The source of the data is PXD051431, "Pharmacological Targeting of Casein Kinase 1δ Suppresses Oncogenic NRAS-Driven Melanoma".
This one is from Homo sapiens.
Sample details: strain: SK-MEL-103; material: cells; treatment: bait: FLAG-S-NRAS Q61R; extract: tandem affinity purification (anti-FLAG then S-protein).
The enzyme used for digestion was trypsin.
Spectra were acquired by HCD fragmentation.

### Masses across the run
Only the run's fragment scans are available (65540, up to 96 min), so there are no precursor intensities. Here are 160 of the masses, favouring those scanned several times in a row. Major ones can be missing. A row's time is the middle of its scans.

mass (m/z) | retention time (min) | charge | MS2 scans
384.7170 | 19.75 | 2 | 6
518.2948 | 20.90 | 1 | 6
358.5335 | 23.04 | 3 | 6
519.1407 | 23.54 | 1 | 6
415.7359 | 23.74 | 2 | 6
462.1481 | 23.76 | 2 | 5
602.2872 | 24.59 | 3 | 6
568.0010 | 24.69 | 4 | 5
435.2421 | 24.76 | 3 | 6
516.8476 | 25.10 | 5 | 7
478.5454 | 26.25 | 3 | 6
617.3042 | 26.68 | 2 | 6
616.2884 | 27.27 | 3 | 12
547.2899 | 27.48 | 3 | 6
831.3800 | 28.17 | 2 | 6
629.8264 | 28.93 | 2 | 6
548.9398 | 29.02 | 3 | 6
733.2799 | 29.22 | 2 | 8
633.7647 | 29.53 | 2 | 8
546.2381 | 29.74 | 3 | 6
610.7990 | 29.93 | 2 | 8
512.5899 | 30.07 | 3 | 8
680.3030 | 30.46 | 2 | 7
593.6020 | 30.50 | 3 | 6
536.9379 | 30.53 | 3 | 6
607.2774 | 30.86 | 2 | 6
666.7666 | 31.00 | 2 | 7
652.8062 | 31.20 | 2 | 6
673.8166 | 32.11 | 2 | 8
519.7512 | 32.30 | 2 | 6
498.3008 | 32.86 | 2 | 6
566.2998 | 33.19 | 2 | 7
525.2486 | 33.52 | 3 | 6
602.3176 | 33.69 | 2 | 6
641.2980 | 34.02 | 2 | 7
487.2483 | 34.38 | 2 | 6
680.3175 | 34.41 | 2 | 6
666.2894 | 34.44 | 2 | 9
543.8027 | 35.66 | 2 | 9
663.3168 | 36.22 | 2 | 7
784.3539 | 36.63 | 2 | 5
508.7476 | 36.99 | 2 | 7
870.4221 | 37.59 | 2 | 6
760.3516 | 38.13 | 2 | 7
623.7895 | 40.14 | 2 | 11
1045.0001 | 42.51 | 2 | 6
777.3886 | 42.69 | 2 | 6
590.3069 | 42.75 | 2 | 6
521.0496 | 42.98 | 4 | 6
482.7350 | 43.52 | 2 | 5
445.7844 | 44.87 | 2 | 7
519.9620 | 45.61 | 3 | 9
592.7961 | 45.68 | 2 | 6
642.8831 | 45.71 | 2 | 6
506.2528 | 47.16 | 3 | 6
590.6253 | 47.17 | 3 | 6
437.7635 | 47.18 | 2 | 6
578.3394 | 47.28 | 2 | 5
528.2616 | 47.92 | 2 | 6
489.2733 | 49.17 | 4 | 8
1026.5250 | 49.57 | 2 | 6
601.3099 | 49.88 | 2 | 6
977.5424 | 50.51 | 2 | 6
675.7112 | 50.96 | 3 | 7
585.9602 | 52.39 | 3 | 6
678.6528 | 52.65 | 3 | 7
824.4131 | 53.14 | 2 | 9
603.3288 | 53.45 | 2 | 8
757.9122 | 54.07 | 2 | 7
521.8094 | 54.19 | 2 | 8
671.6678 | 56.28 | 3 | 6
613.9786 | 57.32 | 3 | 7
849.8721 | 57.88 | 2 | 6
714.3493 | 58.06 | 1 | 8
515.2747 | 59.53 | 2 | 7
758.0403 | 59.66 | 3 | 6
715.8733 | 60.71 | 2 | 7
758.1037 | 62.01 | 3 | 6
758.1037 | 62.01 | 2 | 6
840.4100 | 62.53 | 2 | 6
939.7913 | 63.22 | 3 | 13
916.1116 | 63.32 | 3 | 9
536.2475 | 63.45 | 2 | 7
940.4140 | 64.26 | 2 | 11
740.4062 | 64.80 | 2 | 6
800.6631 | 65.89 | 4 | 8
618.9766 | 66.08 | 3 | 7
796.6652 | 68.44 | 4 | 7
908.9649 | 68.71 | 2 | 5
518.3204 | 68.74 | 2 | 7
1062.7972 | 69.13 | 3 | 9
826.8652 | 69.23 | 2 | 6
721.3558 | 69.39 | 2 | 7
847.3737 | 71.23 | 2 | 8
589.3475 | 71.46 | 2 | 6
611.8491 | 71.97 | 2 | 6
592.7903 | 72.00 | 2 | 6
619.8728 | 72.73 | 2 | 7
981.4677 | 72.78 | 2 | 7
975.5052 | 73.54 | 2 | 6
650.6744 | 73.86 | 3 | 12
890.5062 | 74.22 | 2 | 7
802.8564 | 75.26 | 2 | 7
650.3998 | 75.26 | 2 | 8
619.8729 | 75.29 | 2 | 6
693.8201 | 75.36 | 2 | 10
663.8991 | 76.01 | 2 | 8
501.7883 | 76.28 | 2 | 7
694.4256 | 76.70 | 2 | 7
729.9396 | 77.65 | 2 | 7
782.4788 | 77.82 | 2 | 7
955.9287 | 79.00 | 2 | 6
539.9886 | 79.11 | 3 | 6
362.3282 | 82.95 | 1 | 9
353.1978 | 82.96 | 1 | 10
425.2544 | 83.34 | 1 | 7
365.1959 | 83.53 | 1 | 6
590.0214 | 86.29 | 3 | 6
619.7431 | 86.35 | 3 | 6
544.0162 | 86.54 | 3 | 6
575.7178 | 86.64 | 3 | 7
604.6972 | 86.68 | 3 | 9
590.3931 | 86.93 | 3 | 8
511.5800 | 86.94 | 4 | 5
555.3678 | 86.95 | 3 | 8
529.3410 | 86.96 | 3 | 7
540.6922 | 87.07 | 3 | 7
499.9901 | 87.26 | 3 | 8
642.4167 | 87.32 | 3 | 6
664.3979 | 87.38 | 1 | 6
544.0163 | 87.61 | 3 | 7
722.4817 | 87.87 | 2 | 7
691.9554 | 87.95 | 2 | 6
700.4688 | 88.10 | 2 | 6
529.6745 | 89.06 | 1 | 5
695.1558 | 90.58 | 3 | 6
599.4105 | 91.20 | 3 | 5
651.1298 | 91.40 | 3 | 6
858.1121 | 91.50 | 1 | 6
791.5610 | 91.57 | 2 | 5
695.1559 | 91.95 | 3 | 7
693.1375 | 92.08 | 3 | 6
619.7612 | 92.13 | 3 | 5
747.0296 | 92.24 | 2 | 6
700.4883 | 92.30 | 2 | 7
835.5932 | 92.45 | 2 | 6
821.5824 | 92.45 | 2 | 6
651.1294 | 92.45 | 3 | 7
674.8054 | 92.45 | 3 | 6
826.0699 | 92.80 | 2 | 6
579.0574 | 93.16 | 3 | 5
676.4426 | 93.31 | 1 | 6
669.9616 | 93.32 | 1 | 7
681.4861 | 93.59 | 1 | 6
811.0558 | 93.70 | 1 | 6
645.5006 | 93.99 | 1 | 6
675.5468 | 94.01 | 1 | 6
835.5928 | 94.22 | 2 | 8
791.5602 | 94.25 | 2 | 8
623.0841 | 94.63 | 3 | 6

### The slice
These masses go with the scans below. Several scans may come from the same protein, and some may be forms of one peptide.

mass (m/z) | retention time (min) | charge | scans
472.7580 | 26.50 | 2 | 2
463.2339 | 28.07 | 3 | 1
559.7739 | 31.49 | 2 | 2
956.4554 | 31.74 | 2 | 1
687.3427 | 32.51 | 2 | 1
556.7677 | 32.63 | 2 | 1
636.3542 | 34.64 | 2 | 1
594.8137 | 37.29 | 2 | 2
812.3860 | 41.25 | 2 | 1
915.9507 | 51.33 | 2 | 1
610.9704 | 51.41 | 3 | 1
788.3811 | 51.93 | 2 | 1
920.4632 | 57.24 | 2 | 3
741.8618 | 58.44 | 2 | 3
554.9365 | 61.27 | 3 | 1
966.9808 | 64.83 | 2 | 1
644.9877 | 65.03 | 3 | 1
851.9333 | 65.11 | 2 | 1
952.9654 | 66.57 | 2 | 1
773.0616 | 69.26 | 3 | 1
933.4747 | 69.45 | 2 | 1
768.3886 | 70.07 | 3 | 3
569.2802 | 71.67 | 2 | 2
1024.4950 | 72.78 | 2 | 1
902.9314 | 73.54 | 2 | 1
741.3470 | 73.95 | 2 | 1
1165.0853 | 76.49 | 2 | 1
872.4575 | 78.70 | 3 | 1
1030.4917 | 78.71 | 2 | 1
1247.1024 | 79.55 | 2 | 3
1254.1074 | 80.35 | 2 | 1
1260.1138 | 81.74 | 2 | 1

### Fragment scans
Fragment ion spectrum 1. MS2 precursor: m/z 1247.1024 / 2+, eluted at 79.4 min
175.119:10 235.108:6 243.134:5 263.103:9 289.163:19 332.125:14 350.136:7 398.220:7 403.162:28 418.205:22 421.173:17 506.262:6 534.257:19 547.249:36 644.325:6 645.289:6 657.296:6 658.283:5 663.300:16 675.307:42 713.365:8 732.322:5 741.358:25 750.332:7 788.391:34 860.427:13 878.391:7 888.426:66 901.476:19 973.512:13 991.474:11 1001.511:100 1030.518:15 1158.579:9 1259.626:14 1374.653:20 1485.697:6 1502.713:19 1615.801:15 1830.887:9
Best match: DFSALESQLQDTQELLQEENR (very high)
Annotated peaks: 675.307 (y5) | 547.249 (y4) | 788.391 (y6) | 403.162 (b4-H2O) | 418.205 (y3) | 1374.653 (y11) | 1502.713 (y12) | 901.476 (y7) | 289.163 (y2) | 534.257 (b5) | 421.173 (b4) | 663.300 (b6) | 1615.801 (y13) | 1030.518 (y8) | 332.125 (b3-H2O) | 1259.626 (y10) | 991.474 (b9) | 175.119 (y1) | 1158.579 (y9) | 1830.887 (y15) | 263.103 (b2) | 750.332 (b7) | 350.136 (b3) | 878.391 (b8) | 1485.697 (y12-NH3) | 506.262 (a5) | 645.289 (b6-H2O) | 235.108 (a2) | 657.296 (y5-H2O) | 658.283 (y5-NH3) | 732.322 (b7-H2O) | 243.134 (LE internal)

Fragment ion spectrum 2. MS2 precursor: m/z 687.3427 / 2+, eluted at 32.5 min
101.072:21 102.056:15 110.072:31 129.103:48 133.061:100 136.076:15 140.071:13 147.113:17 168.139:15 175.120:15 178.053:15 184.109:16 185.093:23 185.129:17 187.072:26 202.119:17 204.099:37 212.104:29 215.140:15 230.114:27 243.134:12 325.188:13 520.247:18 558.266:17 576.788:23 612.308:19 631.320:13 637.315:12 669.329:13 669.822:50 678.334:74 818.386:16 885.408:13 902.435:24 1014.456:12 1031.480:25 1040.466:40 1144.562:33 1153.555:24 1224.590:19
Best match: QTLENERGELAN (high)
Annotated peaks: 133.061 (y1) | 678.334 (prec-H2O 2+) | 1040.466 (b9-NH3) | 204.099 (y2) | 1144.562 (y10) | 212.104 (b2-H2O) | 230.114 (b2) | 187.072 (y2-NH3) | 1031.480 (y9) | 1153.555 (b10-NH3) | 902.435 (y8) | 576.788 (b10-H2O 2+) | 101.072 (a1) | 612.308 (b11-H2O 2+) | 1224.590 (b11-NH3) | 520.247 (b9-H2O 2+) | 202.119 (a2) | 185.129 (LA internal) | 215.140 (TL internal) | 102.056 (immonium E) | 325.188 (b3-H2O) | 885.408 (y8-NH3) | 243.134 (LE internal) | 1014.456 (y9-NH3)

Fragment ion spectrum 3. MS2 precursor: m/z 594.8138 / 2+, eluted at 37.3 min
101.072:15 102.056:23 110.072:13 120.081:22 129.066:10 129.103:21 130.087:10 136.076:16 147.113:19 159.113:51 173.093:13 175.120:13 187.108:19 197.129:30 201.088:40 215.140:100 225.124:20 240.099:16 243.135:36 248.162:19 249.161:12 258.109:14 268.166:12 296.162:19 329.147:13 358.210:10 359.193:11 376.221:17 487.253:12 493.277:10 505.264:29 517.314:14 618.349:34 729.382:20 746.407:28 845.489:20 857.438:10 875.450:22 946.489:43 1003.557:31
Best match: ELAEQLEQTK (very high)
Annotated peaks: 215.140 (a2) | 946.489 (y8) | 201.088 (AE internal) | 243.135 (b2) | 618.349 (y5) | 505.264 (y4) | 746.407 (y6) | 102.056 (a1) | 875.450 (y7) | 129.103 (y1-H2O) | 729.382 (y6-NH3) | 225.124 (b2-H2O) | 147.113 (y1) | 248.162 (y2) | 296.162 (b3-H2O) | 376.221 (y3) | 240.099 (EQ-H2O internal) | 101.072 (immonium Q) | 258.109 (EQ internal) | 173.093 (AE-CO internal) | 329.147 (AEQ internal) | 487.253 (y4-H2O) | 359.193 (y3-NH3) | 358.210 (y3-H2O) | 857.438 (y7-H2O) | 130.087 (y1-NH3)

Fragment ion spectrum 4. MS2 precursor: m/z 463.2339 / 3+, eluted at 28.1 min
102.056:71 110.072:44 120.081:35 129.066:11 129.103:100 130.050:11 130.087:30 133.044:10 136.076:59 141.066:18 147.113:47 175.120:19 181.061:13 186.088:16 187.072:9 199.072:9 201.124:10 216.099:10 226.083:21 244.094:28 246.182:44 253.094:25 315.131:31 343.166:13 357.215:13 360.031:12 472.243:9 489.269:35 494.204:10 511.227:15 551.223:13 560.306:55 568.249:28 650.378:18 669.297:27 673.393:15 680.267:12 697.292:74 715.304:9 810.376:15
Best match: ENERGELANEVK (very high)
Annotated peaks: 129.103 (y1-H2O) | 697.292 (b6-H2O) | 102.056 (a1) | 560.306 (y5) | 147.113 (y1) | 246.182 (y2) | 489.269 (y4) | 315.131 (ANE internal) | 130.087 (y1-NH3) | 244.094 (b2) | 568.249 (b5-H2O) | 226.083 (b2-H2O) | 186.088 (AN internal) | 511.227 (b4-H2O) | 810.376 (b7-H2O) | 673.393 (y6) | 357.215 (y3-H2O) | 216.099 (a2) | 187.072 (GE internal) | 715.304 (b6) | 472.243 (y4-NH3)

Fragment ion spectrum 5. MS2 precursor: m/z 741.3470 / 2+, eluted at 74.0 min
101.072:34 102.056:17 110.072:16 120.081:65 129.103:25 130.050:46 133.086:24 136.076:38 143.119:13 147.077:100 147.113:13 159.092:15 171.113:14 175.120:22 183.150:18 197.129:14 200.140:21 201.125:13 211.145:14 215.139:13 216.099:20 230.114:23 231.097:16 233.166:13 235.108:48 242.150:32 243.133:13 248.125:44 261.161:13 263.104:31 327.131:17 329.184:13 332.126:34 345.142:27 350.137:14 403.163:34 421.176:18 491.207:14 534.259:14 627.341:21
Compared with scan 1, this peptide measures about 1011.51 Da lighter. The peaks in common include scan 1's b2, b3, b4 and b5. Shifted by that mass: scan 1's y12 to 491.207 (y4 here).
Best match: DFSALESQLQDTQ (very high)
Annotated peaks: 147.077 (y1) | 120.081 (immonium F) | 235.108 (a2) | 130.050 (y1-NH3) | 248.125 (y2) | 403.163 (b4-H2O) | 101.072 (immonium Q) | 332.126 (b3-H2O) | 242.150 (QL internal) | 263.104 (b2) | 345.142 (y3-H2O) | 230.114 (y2-H2O) | 216.099 (SQ internal) | 421.176 (b4) | 102.056 (immonium E) | 231.097 (y2-NH3) | 350.137 (b3) | 491.207 (y4) | 534.259 (b5) | 215.139 (LE-CO internal) | 243.133 (LE internal) | 329.184 (SQL internal)

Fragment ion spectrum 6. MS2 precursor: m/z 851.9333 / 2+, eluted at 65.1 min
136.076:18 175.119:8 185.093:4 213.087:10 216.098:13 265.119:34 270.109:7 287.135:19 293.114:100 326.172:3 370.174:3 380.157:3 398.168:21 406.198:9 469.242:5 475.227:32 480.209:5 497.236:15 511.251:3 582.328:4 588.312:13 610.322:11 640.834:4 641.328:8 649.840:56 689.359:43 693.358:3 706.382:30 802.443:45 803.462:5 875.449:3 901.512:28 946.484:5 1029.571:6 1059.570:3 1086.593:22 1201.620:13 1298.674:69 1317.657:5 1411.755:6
Best match: SQAVEELAEQLEQTK (high)
Annotated peaks: 287.135 (b3) | 497.236 (b5-H2O) | 216.098 (b2) | 270.109 (b3-NH3) | 946.484 (y8) | 1317.657 (y11) | 1059.570 (y9) | 875.449 (y7)

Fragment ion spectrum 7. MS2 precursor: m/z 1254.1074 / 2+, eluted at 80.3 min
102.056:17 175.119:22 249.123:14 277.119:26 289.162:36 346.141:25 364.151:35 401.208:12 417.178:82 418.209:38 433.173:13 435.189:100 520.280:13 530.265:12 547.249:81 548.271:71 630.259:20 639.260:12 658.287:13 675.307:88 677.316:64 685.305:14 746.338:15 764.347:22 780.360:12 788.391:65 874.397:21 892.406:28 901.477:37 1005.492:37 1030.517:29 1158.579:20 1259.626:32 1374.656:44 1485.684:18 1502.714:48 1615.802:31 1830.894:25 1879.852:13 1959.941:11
Best match: unidentified

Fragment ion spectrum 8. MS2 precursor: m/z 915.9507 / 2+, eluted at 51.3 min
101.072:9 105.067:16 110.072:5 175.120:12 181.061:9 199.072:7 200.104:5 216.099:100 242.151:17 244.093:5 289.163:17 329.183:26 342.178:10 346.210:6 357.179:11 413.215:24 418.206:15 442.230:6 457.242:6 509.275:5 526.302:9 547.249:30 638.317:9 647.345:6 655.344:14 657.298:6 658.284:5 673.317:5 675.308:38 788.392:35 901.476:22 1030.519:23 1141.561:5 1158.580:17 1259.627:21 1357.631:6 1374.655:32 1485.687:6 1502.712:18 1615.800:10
Against scan 1, the neutral mass is about 662.30 Da lighter. The peaks in common include scan 1's y6, y7, y8, y9, y10, y11, y12 and y13.
Best match: SQLQDTQELLQEENR (very high)
Annotated peaks: 216.099 (b2) | 675.308 (y5) | 788.392 (y6) | 1374.655 (y11) | 547.249 (y4) | 329.183 (b3) | 1030.519 (y8) | 901.476 (y7) | 1259.627 (y10) | 1502.712 (y12) | 242.151 (QL internal) | 1158.580 (y9) | 289.163 (y2) | 418.206 (y3) | 175.120 (y1) | 357.179 (LQD internal) | 1615.800 (y13) | 101.072 (immonium Q) | 199.072 (b2-NH3) | 457.242 (b4) | 1357.631 (y11-NH3) | 1485.687 (y12-NH3) | 657.298 (y5-H2O) | 244.093 (QD internal) | 658.284 (y5-NH3) | 1141.561 (y9-NH3) | 673.317 (b6)

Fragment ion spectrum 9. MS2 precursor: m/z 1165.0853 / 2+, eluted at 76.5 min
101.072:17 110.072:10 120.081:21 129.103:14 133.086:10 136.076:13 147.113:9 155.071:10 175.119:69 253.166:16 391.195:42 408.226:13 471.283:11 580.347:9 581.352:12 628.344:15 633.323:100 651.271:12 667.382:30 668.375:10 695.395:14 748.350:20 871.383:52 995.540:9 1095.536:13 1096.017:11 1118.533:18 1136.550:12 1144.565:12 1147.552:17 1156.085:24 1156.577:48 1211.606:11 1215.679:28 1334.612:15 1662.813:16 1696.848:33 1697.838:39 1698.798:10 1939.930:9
Best match: (+26)-IRELESQISELQEDLESER (very low)
Annotated peaks: 633.323 (y5) | 175.119 (y1) | 1156.577 (prec-NH3 2+) | 391.195 (y3) | 1697.838 (b14 13C) | 1696.848 (b14) | 667.382 (b5) | 1156.085 (prec-H2O 2+) | 748.350 (y6) | 1118.533 (y9) | 101.072 (immonium Q) | 1334.612 (y11) | 1095.536 (y18 2+) | 408.226 (b3-NH3)

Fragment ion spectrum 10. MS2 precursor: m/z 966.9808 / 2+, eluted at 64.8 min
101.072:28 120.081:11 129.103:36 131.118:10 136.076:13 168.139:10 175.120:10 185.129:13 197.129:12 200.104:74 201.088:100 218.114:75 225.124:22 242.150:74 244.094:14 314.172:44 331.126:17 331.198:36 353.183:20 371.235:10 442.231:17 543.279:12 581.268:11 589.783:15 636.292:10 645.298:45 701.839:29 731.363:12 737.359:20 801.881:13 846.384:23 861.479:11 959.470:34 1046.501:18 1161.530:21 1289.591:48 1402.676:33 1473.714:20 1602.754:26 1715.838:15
Best match: KLEGDSTDLSDQIAELQA (very high)
Annotated peaks: 201.088 (y2-NH3) | 218.114 (y2) | 242.150 (QI internal) | 200.104 (y2-H2O) | 1289.591 (b12) | 645.298 (b12 2+) | 314.172 (y3-NH3) | 331.198 (y3) | 959.470 (b9) | 1402.676 (b13) | 701.839 (b13 2+) | 101.072 (immonium Q) | 1602.754 (b15) | 846.384 (b8) | 1161.530 (b11) | 1473.714 (b14) | 737.359 (b14 2+) | 1046.501 (b10) | 331.126 (SDQ internal) | 442.231 (y4-H2O) | 1715.838 (b16) | 244.094 (DQ internal) | 801.881 (b15 2+) | 185.129 (IA internal) | 731.363 (b7) | 543.279 (b5) | 581.268 (b11 2+) | 636.292 (b12-H2O 2+)

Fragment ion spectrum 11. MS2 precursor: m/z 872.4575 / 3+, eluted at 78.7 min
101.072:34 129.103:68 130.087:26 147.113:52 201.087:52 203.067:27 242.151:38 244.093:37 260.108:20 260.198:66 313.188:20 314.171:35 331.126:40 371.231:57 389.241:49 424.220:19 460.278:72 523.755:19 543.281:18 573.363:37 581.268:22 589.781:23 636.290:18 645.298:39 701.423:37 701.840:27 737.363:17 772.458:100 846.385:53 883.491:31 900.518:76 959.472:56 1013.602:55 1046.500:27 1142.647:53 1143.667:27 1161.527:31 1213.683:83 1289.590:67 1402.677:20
Against scan 10, this peptide measures about 682.40 Da heavier. The peaks in common include that scan's b10, b11, b11 2+, b12, b12 2+, b13, b13 2+ and b14 2+. Moved by the same mass: that scan's y2 to 900.518 (y8 here), y3 to 1013.602 (y9 here).
Best match: KLEGDSTDLSDQIAELQAQIAELK (very high)
Annotated peaks: 772.458 (y7) | 1213.683 (y11) | 900.518 (y8) | 460.278 (y4) | 129.103 (y1-H2O) | 1289.590 (b12) | 260.198 (y2) | 371.231 (b3) | 959.472 (b9) | 1013.602 (y9) | 1142.647 (y10) | 846.385 (b8) | 147.113 (y1) | 201.087 (AE internal) | 389.241 (y3) | 331.126 (SDQ internal) | 645.298 (b12 2+) | 242.151 (QI internal) | 573.363 (y5) | 244.093 (DQ internal) | 701.423 (y6) | 314.171 (IAE internal) | 101.072 (immonium Q) | 883.491 (y8-NH3) | 1161.527 (b11) | 1046.500 (b10) | 203.067 (DS internal) | 701.840 (b13 2+) | 130.087 (y1-NH3) | 581.268 (b11 2+) | 313.188 (QIA internal) | 1402.677 (b13) | 523.755 (b10 2+) | 636.290 (b12-H2O 2+) | 543.281 (b5) | 737.363 (b14 2+)

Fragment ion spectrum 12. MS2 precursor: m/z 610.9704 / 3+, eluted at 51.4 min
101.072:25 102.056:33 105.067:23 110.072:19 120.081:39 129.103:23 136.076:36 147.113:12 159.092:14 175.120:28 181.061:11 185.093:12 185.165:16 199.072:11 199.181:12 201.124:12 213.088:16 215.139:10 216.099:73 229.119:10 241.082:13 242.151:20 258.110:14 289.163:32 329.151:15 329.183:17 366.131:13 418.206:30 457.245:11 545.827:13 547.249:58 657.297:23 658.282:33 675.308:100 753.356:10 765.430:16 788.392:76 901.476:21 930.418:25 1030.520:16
Same neutral mass as scan 8, at another charge and at about the same time. Shared peaks include that scan's y1, y2, y3, y4, y5, y6, y7 and y8.
Best match: SQLQDTQELLQEENR (very high)
Annotated peaks: 675.308 (y5) | 788.392 (y6) | 216.099 (b2) | 547.249 (y4) | 658.282 (y5-NH3) | 102.056 (immonium E) | 289.163 (y2) | 418.206 (y3) | 175.120 (y1) | 101.072 (immonium Q) | 930.418 (b8) | 657.297 (y5-H2O) | 901.476 (y7) | 242.151 (QL internal) | 329.183 (b3) | 1030.520 (y8) | 329.151 (y5-H2O 2+) | 258.110 (QE internal) | 199.072 (b2-NH3) | 457.245 (b4)

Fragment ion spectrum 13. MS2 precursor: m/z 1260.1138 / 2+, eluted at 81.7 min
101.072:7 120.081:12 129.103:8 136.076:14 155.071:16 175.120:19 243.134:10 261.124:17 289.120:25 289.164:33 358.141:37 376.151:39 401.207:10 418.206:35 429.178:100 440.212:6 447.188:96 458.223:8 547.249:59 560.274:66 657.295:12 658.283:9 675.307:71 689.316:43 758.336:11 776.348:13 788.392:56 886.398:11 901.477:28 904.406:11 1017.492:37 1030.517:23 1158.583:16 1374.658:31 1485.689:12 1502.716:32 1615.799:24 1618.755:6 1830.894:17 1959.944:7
Compared with scan 1, the neutral mass is about 26.02 Da heavier. The peaks in common include scan 1's y6, y7, y8, y9, y11, y12, y13 and y15. Shifted by that mass: scan 1's b2 to 289.120, b3 to 376.151, b4 to 447.188, b5 to 560.274, b6 to 689.316.
Best match: (+26)-DFSALESQLQDTQELLQEENR (high)
Annotated peaks: 429.178 (b4-H2O) | 447.188 (b4) | 675.307 (y5) | 560.274 (b5) | 547.249 (y4) | 788.392 (y6) | 689.316 (b6) | 376.151 (b3) | 358.141 (b3-H2O) | 1017.492 (b9) | 418.206 (y3) | 289.164 (y2) | 1502.716 (y12) | 1374.658 (y11) | 901.477 (y7) | 289.120 (b2) | 1615.799 (y13) | 1030.517 (y8) | 175.120 (y1) | 1830.894 (y15) | 261.124 (a2) | 1158.583 (y9) | 776.348 (b7) | 1485.689 (y12-NH3) | 657.295 (y5-H2O) | 120.081 (immonium F) | 904.406 (b8) | 758.336 (b7-H2O) | 886.398 (b8-H2O) | 243.134 (LE internal) | 401.207 (SALE internal) | 658.283 (y5-NH3) | 458.223 (LESQ internal) | 1959.944 (y16) | 101.072 (immonium Q)

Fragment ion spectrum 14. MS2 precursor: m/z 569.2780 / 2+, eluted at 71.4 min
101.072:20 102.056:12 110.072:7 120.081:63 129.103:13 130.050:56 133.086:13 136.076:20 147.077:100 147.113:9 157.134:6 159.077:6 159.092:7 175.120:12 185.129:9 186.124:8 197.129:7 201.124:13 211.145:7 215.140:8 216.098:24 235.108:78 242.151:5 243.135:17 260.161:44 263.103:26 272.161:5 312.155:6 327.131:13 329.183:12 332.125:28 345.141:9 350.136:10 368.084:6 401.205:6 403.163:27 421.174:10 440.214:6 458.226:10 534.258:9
Compared with scan 5, this peptide measures about 344.14 Da lighter. Shared peaks include scan 5's b2, b3, b4, b5 and y1.
Best match: DFSALESQLQ (very high)
Annotated peaks: 147.077 (y1) | 235.108 (a2) | 120.081 (immonium F) | 130.050 (y1-NH3) | 260.161 (y2) | 332.125 (b3-H2O) | 403.163 (b4-H2O) | 263.103 (b2) | 216.098 (SQ internal) | 101.072 (immonium Q) | 243.135 (y2-NH3) | 327.131 (ESQ-H2O internal) | 102.056 (immonium E) | 329.183 (SQL internal) | 421.174 (b4) | 350.136 (b3) | 458.226 (y4-NH3) | 345.141 (ESQ internal) | 534.258 (b5) | 185.129 (AL internal) | 159.077 (SA internal) | 157.134 (AL-CO internal) | 401.205 (SALE internal) | 242.151 (y2-H2O) | 272.161 (SAL internal)

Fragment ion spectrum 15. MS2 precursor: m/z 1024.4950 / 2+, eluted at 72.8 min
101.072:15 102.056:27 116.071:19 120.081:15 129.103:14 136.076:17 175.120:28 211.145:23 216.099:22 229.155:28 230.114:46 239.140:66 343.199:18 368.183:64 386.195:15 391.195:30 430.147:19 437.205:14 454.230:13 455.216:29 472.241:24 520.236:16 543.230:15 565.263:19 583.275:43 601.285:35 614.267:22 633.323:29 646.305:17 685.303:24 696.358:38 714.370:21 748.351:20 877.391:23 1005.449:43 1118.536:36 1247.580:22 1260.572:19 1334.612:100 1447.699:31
Best match: E(me)LESQISELQEDLESER (high)
Annotated peaks: 1334.612 (y11) | 239.140 (b2-H2O) | 368.183 (b3-H2O) | 1005.449 (y8) | 583.275 (b5-H2O) | 696.358 (b6-H2O) | 1118.536 (y9) | 601.285 (b5) | 1447.699 (y12) | 391.195 (y3) | 633.323 (y5) | 455.216 (b4-H2O) | 229.155 (a2) | 175.120 (y1) | 102.056 (immonium E) | 877.391 (y7) | 1247.580 (y10) | 216.099 (SQ internal) | 714.370 (b6) | 748.351 (y6) | 116.071 (a1) | 520.236 (y4) | 386.195 (b3) | 101.072 (immonium Q)

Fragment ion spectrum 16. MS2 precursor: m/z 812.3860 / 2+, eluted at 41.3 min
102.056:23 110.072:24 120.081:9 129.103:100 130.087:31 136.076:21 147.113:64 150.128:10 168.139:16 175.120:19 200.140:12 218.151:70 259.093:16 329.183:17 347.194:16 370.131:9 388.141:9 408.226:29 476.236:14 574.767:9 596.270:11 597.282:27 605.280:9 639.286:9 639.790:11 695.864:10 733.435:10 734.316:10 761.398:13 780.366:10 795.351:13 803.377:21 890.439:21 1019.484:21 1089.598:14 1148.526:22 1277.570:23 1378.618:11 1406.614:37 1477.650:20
Best match: SFREQLEEEEEAK (very high)
Annotated peaks: 129.103 (y1-H2O) | 218.151 (y2) | 147.113 (y1) | 1406.614 (b11) | 130.087 (y1-NH3) | 1277.570 (b10) | 102.056 (immonium E) | 1148.526 (b9) | 890.439 (b7) | 803.377 (prec-H2O 2+) | 1019.484 (b8) | 1477.650 (b12) | 329.183 (y3-H2O) | 347.194 (y3) | 259.093 (EE internal) | 476.236 (y4) | 761.398 (b6) | 200.140 (y2-H2O) | 639.790 (b10 2+ 13C) | 1378.618 (a11) | 734.316 (y6) | 120.081 (immonium F) | 605.280 (y5) | 574.767 (b9 2+) | 639.286 (b10 2+)

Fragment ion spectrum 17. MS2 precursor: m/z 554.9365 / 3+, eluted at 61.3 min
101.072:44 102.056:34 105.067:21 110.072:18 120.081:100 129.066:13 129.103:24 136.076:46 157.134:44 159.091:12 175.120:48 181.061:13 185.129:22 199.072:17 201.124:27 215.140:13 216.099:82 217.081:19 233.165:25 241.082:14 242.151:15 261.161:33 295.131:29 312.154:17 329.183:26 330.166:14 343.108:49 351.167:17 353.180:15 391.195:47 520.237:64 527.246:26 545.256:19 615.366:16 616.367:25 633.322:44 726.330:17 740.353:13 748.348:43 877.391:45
Relative to scan 15, this peptide measures about 385.19 Da lighter. The peaks in common include that scan's y1, y3, y4, y5, y6 and y7. Moved by the same mass: that scan's b5 to 216.099 (b2 here), b6 to 329.183 (b3 here).
Best match: SQISELQEDLESER (very high)
Annotated peaks: 216.099 (b2) | 520.237 (y4) | 175.120 (y1) | 391.195 (y3) | 877.391 (y7) | 633.322 (y5) | 101.072 (immonium Q) | 748.348 (y6) | 102.056 (immonium E) | 329.183 (b3) | 527.246 (b5-H2O) | 545.256 (b5) | 199.072 (b2-NH3) | 312.154 (b3-NH3) | 330.166 (ISE internal)

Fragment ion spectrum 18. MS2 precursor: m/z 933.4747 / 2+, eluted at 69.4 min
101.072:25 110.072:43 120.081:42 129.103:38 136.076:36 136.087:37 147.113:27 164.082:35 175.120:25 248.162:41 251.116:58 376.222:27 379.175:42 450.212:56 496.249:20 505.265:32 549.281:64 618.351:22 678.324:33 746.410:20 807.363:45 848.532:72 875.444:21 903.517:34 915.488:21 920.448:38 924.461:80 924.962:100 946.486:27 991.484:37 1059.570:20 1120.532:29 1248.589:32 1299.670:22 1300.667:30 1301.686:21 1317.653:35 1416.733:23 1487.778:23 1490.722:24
Compared with scan 6, this peptide measures about 163.08 Da heavier. Recurring here: that scan's y7, y8, y9 and y11. Shifted by that mass: scan 6's b2 to 379.175 (b3 here), b3 to 450.212 (b4 here).
Best match: (+26)-HSQAVEELAEQLEQTK (moderate)
Annotated peaks: 924.962 (prec-NH3 2+) | 924.461 (prec-H2O 2+) | 549.281 (b5) | 251.116 (b2) | 450.212 (b4) | 807.363 (b7) | 110.072 (immonium H) | 379.175 (b3) | 248.162 (y2) | 920.448 (b8) | 129.103 (y1-H2O) | 991.484 (b9) | 136.087 (a1) | 1317.653 (y11) | 164.082 (b1) | 678.324 (b6) | 505.265 (y4) | 1248.589 (b11) | 1120.532 (b10) | 946.486 (y8) | 376.222 (y3) | 147.113 (y1) | 101.072 (immonium Q) | 1490.722 (b13) | 1487.778 (y13) | 1416.733 (y12) | 618.351 (y5) | 875.444 (y7) | 746.410 (y6) | 496.249 (b9 2+) | 1059.570 (y9)

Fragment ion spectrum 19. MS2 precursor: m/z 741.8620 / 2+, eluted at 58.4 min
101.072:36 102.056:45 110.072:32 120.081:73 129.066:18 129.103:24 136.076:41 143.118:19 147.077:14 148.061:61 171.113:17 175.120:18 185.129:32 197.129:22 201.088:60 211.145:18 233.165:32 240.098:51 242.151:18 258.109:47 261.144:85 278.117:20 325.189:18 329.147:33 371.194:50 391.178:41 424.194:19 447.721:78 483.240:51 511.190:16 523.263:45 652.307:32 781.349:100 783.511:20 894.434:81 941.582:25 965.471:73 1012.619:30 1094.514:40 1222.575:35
Best match: HSQAVEELAEQLE (very high)
Annotated peaks: 781.349 (b7) | 261.144 (y2) | 894.434 (b8) | 447.721 (b8 2+) | 965.471 (b9) | 148.061 (y1) | 201.088 (AE internal) | 483.240 (b9 2+) | 240.098 (EQ-H2O internal) | 371.194 (y3-H2O) | 258.109 (EQ internal) | 523.263 (b5) | 102.056 (immonium E) | 391.178 (b7 2+) | 1094.514 (b10) | 101.072 (immonium Q) | 1222.575 (b11) | 329.147 (AEQ internal) | 652.307 (b6) | 185.129 (LA internal) | 110.072 (immonium H) | 143.118 (AV-CO internal) | 424.194 (b4) | 242.151 (QL internal) | 171.113 (AV internal)

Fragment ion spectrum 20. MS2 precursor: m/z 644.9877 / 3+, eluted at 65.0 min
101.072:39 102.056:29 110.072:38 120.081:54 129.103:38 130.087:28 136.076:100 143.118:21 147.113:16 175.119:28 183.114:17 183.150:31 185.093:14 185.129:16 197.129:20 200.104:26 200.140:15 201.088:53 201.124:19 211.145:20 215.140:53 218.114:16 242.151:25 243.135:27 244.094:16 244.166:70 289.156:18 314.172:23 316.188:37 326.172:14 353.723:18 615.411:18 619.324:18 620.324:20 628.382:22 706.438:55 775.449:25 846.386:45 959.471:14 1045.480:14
The same neutral mass as scan 10, at another charge and at about the same time. Recurring here: that scan's b8, b9 and y2.
Best match: KLEGDSTDLSDQIAELQA (low)
Annotated peaks: 201.088 (y2-NH3) | 846.386 (b8) | 101.072 (immonium Q) | 102.056 (immonium E) | 200.104 (y2-H2O) | 314.172 (y3-NH3) | 218.114 (y2) | 959.471 (b9)

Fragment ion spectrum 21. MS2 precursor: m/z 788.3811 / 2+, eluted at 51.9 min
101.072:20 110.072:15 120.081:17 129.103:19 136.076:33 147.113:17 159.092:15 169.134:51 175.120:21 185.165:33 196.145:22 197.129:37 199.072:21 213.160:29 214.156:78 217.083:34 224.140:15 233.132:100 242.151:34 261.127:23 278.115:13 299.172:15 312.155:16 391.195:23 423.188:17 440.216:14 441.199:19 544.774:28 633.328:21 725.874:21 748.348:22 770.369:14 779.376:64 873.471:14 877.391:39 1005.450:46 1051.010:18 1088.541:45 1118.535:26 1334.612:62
Against scan 17, this peptide measures about 87.04 Da lighter. Recurring here: that scan's y1, y3, y5, y6 and y7. Shifted by that mass: that scan's b3 to 242.151 (b2 here).
Best match: QISELQEDLESER (very high)
Annotated peaks: 214.156 (a2) | 779.376 (prec-H2O 2+) | 1334.612 (y11) | 1005.450 (y8) | 877.391 (y7) | 242.151 (b2) | 217.083 (SE internal) | 1118.535 (y9) | 391.195 (y3) | 748.348 (y6) | 199.072 (SE-H2O internal) | 175.120 (y1) | 633.328 (y5) | 101.072 (a1) | 441.199 (b4-NH3) | 312.155 (b3-NH3) | 224.140 (b2-H2O) | 440.216 (b4-H2O)

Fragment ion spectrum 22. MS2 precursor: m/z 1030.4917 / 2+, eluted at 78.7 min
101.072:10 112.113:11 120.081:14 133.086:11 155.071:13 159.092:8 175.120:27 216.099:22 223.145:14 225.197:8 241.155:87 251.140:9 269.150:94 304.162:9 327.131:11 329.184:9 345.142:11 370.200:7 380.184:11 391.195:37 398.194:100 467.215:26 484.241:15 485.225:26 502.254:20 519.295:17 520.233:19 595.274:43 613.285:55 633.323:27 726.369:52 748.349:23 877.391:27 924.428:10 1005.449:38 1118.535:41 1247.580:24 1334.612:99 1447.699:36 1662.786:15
Relative to scan 15, the neutral mass is about 11.99 Da heavier. Shared peaks include that scan's y5, y6, y7, y8, y9, y10, y11 and y12. Shifted by that mass: that scan's b3 to 398.194, b5 to 613.285, b6 to 726.369.
Best match: (+26)-ELESQISELQEDLESER (high)
Annotated peaks: 398.194 (b3) | 1334.612 (y11) | 269.150 (b2) | 241.155 (a2) | 613.285 (b5) | 726.369 (b6) | 595.274 (b5-H2O) | 1118.535 (y9) | 1005.449 (y8) | 391.195 (y3) | 1447.699 (y12) | 877.391 (y7) | 633.323 (y5) | 175.120 (y1) | 485.225 (b4) | 467.215 (b4-H2O) | 1247.580 (y10) | 748.349 (y6) | 216.099 (SQ internal) | 520.233 (y4) | 1662.786 (y14) | 380.184 (b3-H2O) | 345.142 (ESQ internal) | 327.131 (ESQ-H2O internal) | 101.072 (immonium Q) | 924.428 (b8-H2O) | 304.162 (y2) | 251.140 (b2-H2O) | 329.184 (SQI internal) | 370.200 (a3)

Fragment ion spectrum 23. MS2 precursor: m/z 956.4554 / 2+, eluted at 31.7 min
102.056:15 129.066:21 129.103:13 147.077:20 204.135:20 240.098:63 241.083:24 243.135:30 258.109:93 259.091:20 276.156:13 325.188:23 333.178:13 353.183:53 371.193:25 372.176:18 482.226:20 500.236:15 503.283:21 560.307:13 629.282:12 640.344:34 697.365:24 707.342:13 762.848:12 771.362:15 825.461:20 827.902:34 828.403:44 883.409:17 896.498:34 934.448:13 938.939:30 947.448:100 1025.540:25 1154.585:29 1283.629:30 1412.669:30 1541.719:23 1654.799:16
Best match: EQLEEEEEAKH(cam)NLEK (very low); or EQLEEEEEAK(cam)HNLEK (very low); or EQLEEEEEAKHNLE(cam)K (very low)
Annotated peaks (first sequence): 947.448 (prec-H2O 2+) | 258.109 (b2) | 240.098 (b2-H2O) | 353.183 (b3-H2O) | 828.403 (y13 2+ 13C) | 896.498 (y7) | 827.902 (y13 2+) | 1412.669 (y11) | 243.135 (LE internal) | 1283.629 (y10) | 1154.585 (y9) | 371.193 (b3) | 1025.540 (y8) | 241.083 (b2-NH3) | 697.365 (y5) | 1541.719 (y12) | 503.283 (y4) | 825.461 (y6) | 482.226 (b4-H2O) | 372.176 (LEE internal) | 1654.799 (y13) | 771.362 (y12 2+) | 102.056 (a1) | 500.236 (b4) | 276.156 (y2) | 129.103 (y1-H2O) | 629.282 (b5) | 762.848 (y12-NH3 2+)

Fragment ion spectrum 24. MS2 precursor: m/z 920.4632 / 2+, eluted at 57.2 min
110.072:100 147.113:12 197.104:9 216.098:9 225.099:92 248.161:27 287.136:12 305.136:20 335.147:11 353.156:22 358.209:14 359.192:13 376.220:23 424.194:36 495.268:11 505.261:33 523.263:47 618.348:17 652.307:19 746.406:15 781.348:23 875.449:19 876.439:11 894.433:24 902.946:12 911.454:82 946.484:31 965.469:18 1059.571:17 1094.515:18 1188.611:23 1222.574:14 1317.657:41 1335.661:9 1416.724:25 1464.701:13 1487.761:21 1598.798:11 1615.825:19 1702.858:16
Compared with scan 6, this peptide measures about 137.06 Da heavier. Recurring here: scan 6's y7, y8, y9 and y11. Shifted by that mass: that scan's b2 to 353.156 (b3 here), b3 to 424.194 (b4 here).
Best match: HSQAVEELAEQLEQTK (very high)
Annotated peaks: 110.072 (immonium H) | 225.099 (b2) | 911.454 (prec-H2O 2+) | 523.263 (b5) | 1317.657 (y11) | 424.194 (b4) | 505.261 (y4) | 946.484 (y8) | 248.161 (y2) | 1416.724 (y12) | 894.433 (b8) | 781.348 (b7) | 376.220 (y3) | 1188.611 (y10) | 353.156 (b3) | 1487.761 (y13) | 652.307 (b6) | 1615.825 (y14) | 875.449 (y7) | 965.469 (b9) | 1094.515 (b10) | 618.348 (y5) | 1059.571 (y9) | 1702.858 (y15) | 746.406 (y6) | 1222.574 (b11) | 358.209 (y3-H2O) | 359.192 (y3-NH3) | 1464.701 (b13) | 287.136 (SQA internal) | 147.113 (y1) | 495.268 (a5) | 335.147 (b3-H2O) | 1598.798 (y14-NH3) | 1335.661 (b12) | 216.098 (SQ internal) | 197.104 (a2)

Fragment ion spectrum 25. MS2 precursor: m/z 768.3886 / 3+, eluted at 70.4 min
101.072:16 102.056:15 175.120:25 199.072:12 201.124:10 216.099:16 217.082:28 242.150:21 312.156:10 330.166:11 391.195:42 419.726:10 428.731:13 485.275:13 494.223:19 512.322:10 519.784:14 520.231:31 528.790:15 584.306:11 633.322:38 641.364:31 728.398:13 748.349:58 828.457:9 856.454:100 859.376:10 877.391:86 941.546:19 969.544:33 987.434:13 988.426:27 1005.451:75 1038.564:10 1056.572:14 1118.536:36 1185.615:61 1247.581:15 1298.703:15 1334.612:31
Compared with scan 17, this peptide measures about 640.36 Da heavier. The peaks in common include that scan's y1, y3, y5, y6 and y7. Shifted by that mass: scan 17's b2 to 856.454 (b7 here), b3 to 969.544 (b8 here), b5 to 1185.615 (b10 here).
Best match: IRELESQISELQEDLESER (very high)
Annotated peaks: 856.454 (b7) | 877.391 (y7) | 1005.451 (y8) | 1185.615 (b10) | 748.349 (y6) | 391.195 (y3) | 633.322 (y5) | 1118.536 (y9) | 969.544 (b8) | 641.364 (b5) | 1334.612 (y11) | 217.082 (ES internal) | 988.426 (y8-NH3) | 175.120 (y1) | 242.150 (QI internal) | 941.546 (a8) | 494.223 (y8-H2O 2+) | 101.072 (immonium Q) | 216.099 (SQ internal) | 528.790 (b9 2+) | 102.056 (immonium E) | 1298.703 (b11) | 1247.581 (y10) | 1056.572 (b9) | 519.784 (b9-H2O 2+) | 485.275 (b8 2+) | 428.731 (b7 2+) | 728.398 (b6) | 987.434 (y8-H2O) | 199.072 (ES-H2O internal) | 584.306 (b10-H2O 2+) | 330.166 (LES internal) | 512.322 (b4) | 419.726 (b7-H2O 2+) | 859.376 (y7-H2O) | 201.124 (IS internal) | 1038.564 (b9-H2O) | 312.156 (LES-H2O internal) | 828.457 (a7)

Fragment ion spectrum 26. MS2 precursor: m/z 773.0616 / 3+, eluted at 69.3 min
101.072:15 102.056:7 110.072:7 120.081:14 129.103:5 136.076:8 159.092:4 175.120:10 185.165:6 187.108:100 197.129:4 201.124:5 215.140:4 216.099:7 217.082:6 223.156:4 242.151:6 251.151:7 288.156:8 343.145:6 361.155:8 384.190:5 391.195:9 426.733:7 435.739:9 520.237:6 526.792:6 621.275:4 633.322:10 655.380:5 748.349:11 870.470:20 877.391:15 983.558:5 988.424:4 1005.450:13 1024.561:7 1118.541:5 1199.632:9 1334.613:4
Best match: IR(me)ELESQISELQEDLESER (low); or IRE(me)LESQISELQEDLESER (very low); or IRELE(me)SQISELQEDLESER (very low)
Annotated peaks (first sequence): 870.470 (b7) | 101.072 (immonium Q) | 877.391 (y7) | 1005.450 (y8) | 748.349 (y6) | 175.120 (y1) | 633.322 (y5) | 1199.632 (b10) | 391.195 (y3) | 435.739 (b7 2+) | 102.056 (immonium E) | 426.733 (b7-H2O 2+) | 526.792 (b9-H2O 2+) | 520.237 (y4) | 983.558 (b8) | 655.380 (b5) | 1118.541 (y9) | 1334.613 (y11) | 988.424 (y8-NH3)

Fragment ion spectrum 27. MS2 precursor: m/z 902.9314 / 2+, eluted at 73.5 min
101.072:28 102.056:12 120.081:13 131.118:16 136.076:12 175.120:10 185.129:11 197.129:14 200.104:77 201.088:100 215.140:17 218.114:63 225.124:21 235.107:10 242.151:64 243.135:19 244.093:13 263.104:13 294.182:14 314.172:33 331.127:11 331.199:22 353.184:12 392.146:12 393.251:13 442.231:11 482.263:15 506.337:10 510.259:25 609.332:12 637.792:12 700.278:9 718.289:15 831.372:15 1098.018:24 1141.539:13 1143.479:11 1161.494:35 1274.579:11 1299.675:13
Relative to scan 10, the neutral mass is about 128.10 Da lighter. Recurring here: scan 10's y2 and y3. Shifted by that mass: scan 10's b8 to 718.289 (b7 here), b9 to 831.372 (b8 here), b12 to 1161.494 (b11 here), b13 to 1274.579 (b12 here).
Best match: LEGDSTDLSDQIAELQA (high)
Annotated peaks: 201.088 (y2-NH3) | 200.104 (y2-H2O) | 242.151 (QI internal) | 218.114 (y2) | 1161.494 (b11) | 314.172 (y3-NH3) | 101.072 (immonium Q) | 331.199 (y3) | 225.124 (b2-H2O) | 243.135 (b2) | 215.140 (a2) | 718.289 (b7) | 831.372 (b8) | 244.093 (DQ internal) | 102.056 (immonium E) | 185.129 (IA internal) | 442.231 (y4-H2O) | 331.127 (SDQ internal) | 1274.579 (b12) | 1143.479 (b11-H2O) | 700.278 (b7-H2O)

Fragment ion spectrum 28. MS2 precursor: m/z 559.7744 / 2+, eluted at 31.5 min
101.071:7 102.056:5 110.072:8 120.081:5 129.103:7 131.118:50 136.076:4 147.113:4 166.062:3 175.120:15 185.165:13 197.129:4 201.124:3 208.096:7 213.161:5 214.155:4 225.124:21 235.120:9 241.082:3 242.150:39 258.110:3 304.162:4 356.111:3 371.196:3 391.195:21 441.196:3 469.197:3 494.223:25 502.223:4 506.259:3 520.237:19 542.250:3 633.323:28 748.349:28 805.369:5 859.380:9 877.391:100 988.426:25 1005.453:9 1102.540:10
Relative to scan 21, the neutral mass is about 457.21 Da lighter. The peaks in common include that scan's y1, y3, y5, y6, y7 and y8.
Best match: LQEDLESER (very high)
Annotated peaks: 877.391 (y7) | 242.150 (b2) | 748.349 (y6) | 633.323 (y5) | 494.223 (y8-H2O 2+) | 988.426 (y8-NH3) | 225.124 (b2-NH3) | 391.195 (y3) | 520.237 (y4) | 175.120 (y1) | 1005.453 (y8) | 859.380 (y7-H2O) | 101.071 (immonium Q) | 102.056 (immonium E) | 214.155 (a2) | 304.162 (y2) | 502.223 (y4-H2O) | 371.196 (b3) | 258.110 (QE internal) | 469.197 (b4-NH3)

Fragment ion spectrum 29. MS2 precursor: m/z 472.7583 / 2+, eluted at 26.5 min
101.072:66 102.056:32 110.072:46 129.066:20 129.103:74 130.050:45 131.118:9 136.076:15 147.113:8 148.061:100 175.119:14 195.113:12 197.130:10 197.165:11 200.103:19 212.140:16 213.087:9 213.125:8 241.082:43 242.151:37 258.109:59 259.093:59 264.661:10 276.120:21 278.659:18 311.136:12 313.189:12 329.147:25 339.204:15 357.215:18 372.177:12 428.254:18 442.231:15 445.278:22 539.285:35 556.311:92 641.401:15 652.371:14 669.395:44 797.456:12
Best match: KVEAQLQE (very high)
Annotated peaks: 148.061 (y1) | 556.311 (b5) | 101.072 (immonium Q) | 259.093 (y2-NH3) | 258.109 (y2-H2O) | 130.050 (y1-H2O) | 669.395 (b6) | 242.151 (QL internal) | 539.285 (b5-NH3) | 102.056 (immonium E) | 329.147 (EAQ internal) | 276.120 (y2) | 200.103 (AQ internal) | 357.215 (b3) | 428.254 (b4) | 278.659 (b5 2+) | 641.401 (a6) | 442.231 (EAQL internal) | 339.204 (b3-H2O) | 652.371 (b6-NH3) | 372.177 (y3-NH3) | 311.136 (EAQ-H2O internal) | 797.456 (b7) | 313.189 (AQL internal)

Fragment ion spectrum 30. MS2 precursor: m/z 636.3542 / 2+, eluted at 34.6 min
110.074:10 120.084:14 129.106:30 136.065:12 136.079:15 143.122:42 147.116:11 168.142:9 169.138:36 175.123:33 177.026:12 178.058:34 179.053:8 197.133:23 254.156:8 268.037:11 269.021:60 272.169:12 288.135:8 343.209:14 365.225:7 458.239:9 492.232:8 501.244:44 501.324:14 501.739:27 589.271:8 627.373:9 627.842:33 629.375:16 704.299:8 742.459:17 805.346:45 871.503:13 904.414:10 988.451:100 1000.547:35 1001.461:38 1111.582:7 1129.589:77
Best match: K(me)EEELQAALAR (high)
Annotated peaks: 1129.589 (y10) | 1000.547 (y9) | 627.842 (prec-NH3 2+) | 742.459 (y7) | 629.375 (y6) | 871.503 (y8) | 1111.582 (y10-H2O)

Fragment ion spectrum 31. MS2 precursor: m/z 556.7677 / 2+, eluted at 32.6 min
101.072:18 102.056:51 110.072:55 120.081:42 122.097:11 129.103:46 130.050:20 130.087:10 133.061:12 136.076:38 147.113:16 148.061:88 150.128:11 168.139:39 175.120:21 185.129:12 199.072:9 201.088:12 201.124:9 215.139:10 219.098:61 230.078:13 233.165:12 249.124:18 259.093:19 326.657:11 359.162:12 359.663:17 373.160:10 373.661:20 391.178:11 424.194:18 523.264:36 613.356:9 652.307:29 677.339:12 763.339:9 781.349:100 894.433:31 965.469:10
Relative to scan 19, this peptide measures about 370.19 Da lighter. Shared peaks include that scan's b4, b5, b6, b7, b7 2+, b8, b9 and y1.
Best match: HSQAVEELAE (very high)
Annotated peaks: 781.349 (b7) | 148.061 (y1) | 219.098 (y2) | 110.072 (immonium H) | 102.056 (immonium E) | 523.264 (b5) | 894.433 (b8) | 652.307 (b6) | 130.050 (y1-H2O) | 259.093 (EE internal) | 101.072 (immonium Q) | 424.194 (b4) | 185.129 (LA internal) | 201.088 (y2-H2O) | 391.178 (b7 2+) | 326.657 (b6 2+) | 965.469 (b9) | 763.339 (b7-H2O)

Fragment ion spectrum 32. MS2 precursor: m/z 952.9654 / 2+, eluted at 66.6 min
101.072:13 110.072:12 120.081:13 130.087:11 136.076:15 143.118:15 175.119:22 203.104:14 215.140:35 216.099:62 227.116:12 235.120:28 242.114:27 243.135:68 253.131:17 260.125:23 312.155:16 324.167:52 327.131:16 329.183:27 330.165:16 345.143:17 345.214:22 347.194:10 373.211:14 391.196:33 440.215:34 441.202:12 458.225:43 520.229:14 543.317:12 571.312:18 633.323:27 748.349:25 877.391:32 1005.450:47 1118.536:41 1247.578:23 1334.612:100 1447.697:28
Relative to scan 17, this peptide measures about 242.13 Da heavier. Shared peaks include scan 17's y1, y3, y5, y6 and y7. Moved by the same mass: scan 17's b2 to 458.225 (b4 here), b3 to 571.312 (b5 here).
Best match: LESQISELQEDLESER (very high)
Annotated peaks: 1334.612 (y11) | 243.135 (b2) | 216.099 (SQ internal) | 1005.450 (y8) | 458.225 (b4) | 1118.536 (y9) | 215.140 (a2) | 440.215 (b4-H2O) | 391.196 (y3) | 877.391 (y7) | 1447.697 (y12) | 329.183 (SQI internal) | 633.323 (y5) | 748.349 (y6) | 1247.578 (y10) | 175.119 (y1) | 571.312 (b5) | 345.143 (ESQ internal) | 312.155 (b3-H2O) | 330.165 (b3) | 327.131 (ESQ-H2O internal) | 101.072 (immonium Q) | 543.317 (a5) | 441.202 (b4-NH3)

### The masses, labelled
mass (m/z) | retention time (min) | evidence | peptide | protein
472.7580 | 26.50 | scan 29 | KVEAQLQE | MYH9
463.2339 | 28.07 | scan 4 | ENERGELANEVK | MYH9
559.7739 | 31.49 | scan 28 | LQEDLESER | MYH9
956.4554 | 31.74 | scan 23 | EQLEEEEEAKH(cam)NLEK (only a guess) | MYH9, if the peptide is right
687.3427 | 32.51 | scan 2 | QTLENERGELAN | MYH9
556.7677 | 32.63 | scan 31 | HSQAVEELAE | MYH9
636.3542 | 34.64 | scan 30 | K(me)EEELQAALAR | MYH9 (or a close relative)
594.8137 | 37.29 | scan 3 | ELAEQLEQTK | MYH9
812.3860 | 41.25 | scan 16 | SFREQLEEEEEAK | MYH9
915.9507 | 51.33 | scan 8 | SQLQDTQELLQEENR | MYH9
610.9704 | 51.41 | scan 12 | SQLQDTQELLQEENR | MYH9
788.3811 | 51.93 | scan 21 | QISELQEDLESER | MYH9
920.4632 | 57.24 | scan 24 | HSQAVEELAEQLEQTK | MYH9
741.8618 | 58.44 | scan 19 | HSQAVEELAEQLE | MYH9
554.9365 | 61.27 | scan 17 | SQISELQEDLESER | MYH9
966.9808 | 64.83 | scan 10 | KLEGDSTDLSDQIAELQA | MYH9
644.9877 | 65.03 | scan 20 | KLEGDSTDLSDQIAELQA (uncertain) | MYH9, if the peptide is right
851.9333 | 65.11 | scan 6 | SQAVEELAEQLEQTK | MYH9
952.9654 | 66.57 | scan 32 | LESQISELQEDLESER | MYH9
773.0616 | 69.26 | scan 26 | IR(me)ELESQISELQEDLESER (site uncertain) | MYH9
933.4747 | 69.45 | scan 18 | (+26)-HSQAVEELAEQLEQTK (uncertain) | MYH9, if the peptide is right
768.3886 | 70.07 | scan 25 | IRELESQISELQEDLESER | MYH9
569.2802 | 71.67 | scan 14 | DFSALESQLQ | MYH9
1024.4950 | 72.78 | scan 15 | E(me)LESQISELQEDLESER | MYH9
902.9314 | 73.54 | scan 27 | LEGDSTDLSDQIAELQA | MYH9
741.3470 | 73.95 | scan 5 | DFSALESQLQDTQ | MYH9
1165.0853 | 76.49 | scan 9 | (+26)-IRELESQISELQEDLESER (only a guess) | MYH9, if the peptide is right
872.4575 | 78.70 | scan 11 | KLEGDSTDLSDQIAELQAQIAELK | MYH9
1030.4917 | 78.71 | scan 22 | (+26)-ELESQISELQEDLESER | MYH9
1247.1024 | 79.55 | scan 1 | DFSALESQLQDTQELLQEENR | MYH9
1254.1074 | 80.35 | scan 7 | unknown | -
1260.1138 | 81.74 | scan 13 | (+26)-DFSALESQLQDTQELLQEENR | MYH9

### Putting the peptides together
- Scans 1, 2, 3, 4, 5, 6, 8, 10, 11, 12, 13, 14, 15, 16, 17, 19, 21, 22, 24, 25, 26, 27, 28, 29, 30, 31 and 32: 23 peptides of Myosin-9 (MYH9, P35579). These scans cover residues 1052-1075, 1081-1091, 1106-1124, 1194-1209, 1220-1234, 1249-1256, 1302-1322 and 1340-1352 of its 1960 residues. 1 of the peptides could also come from a close relative. Scans 9, 18, 20 and 23 may belong here too.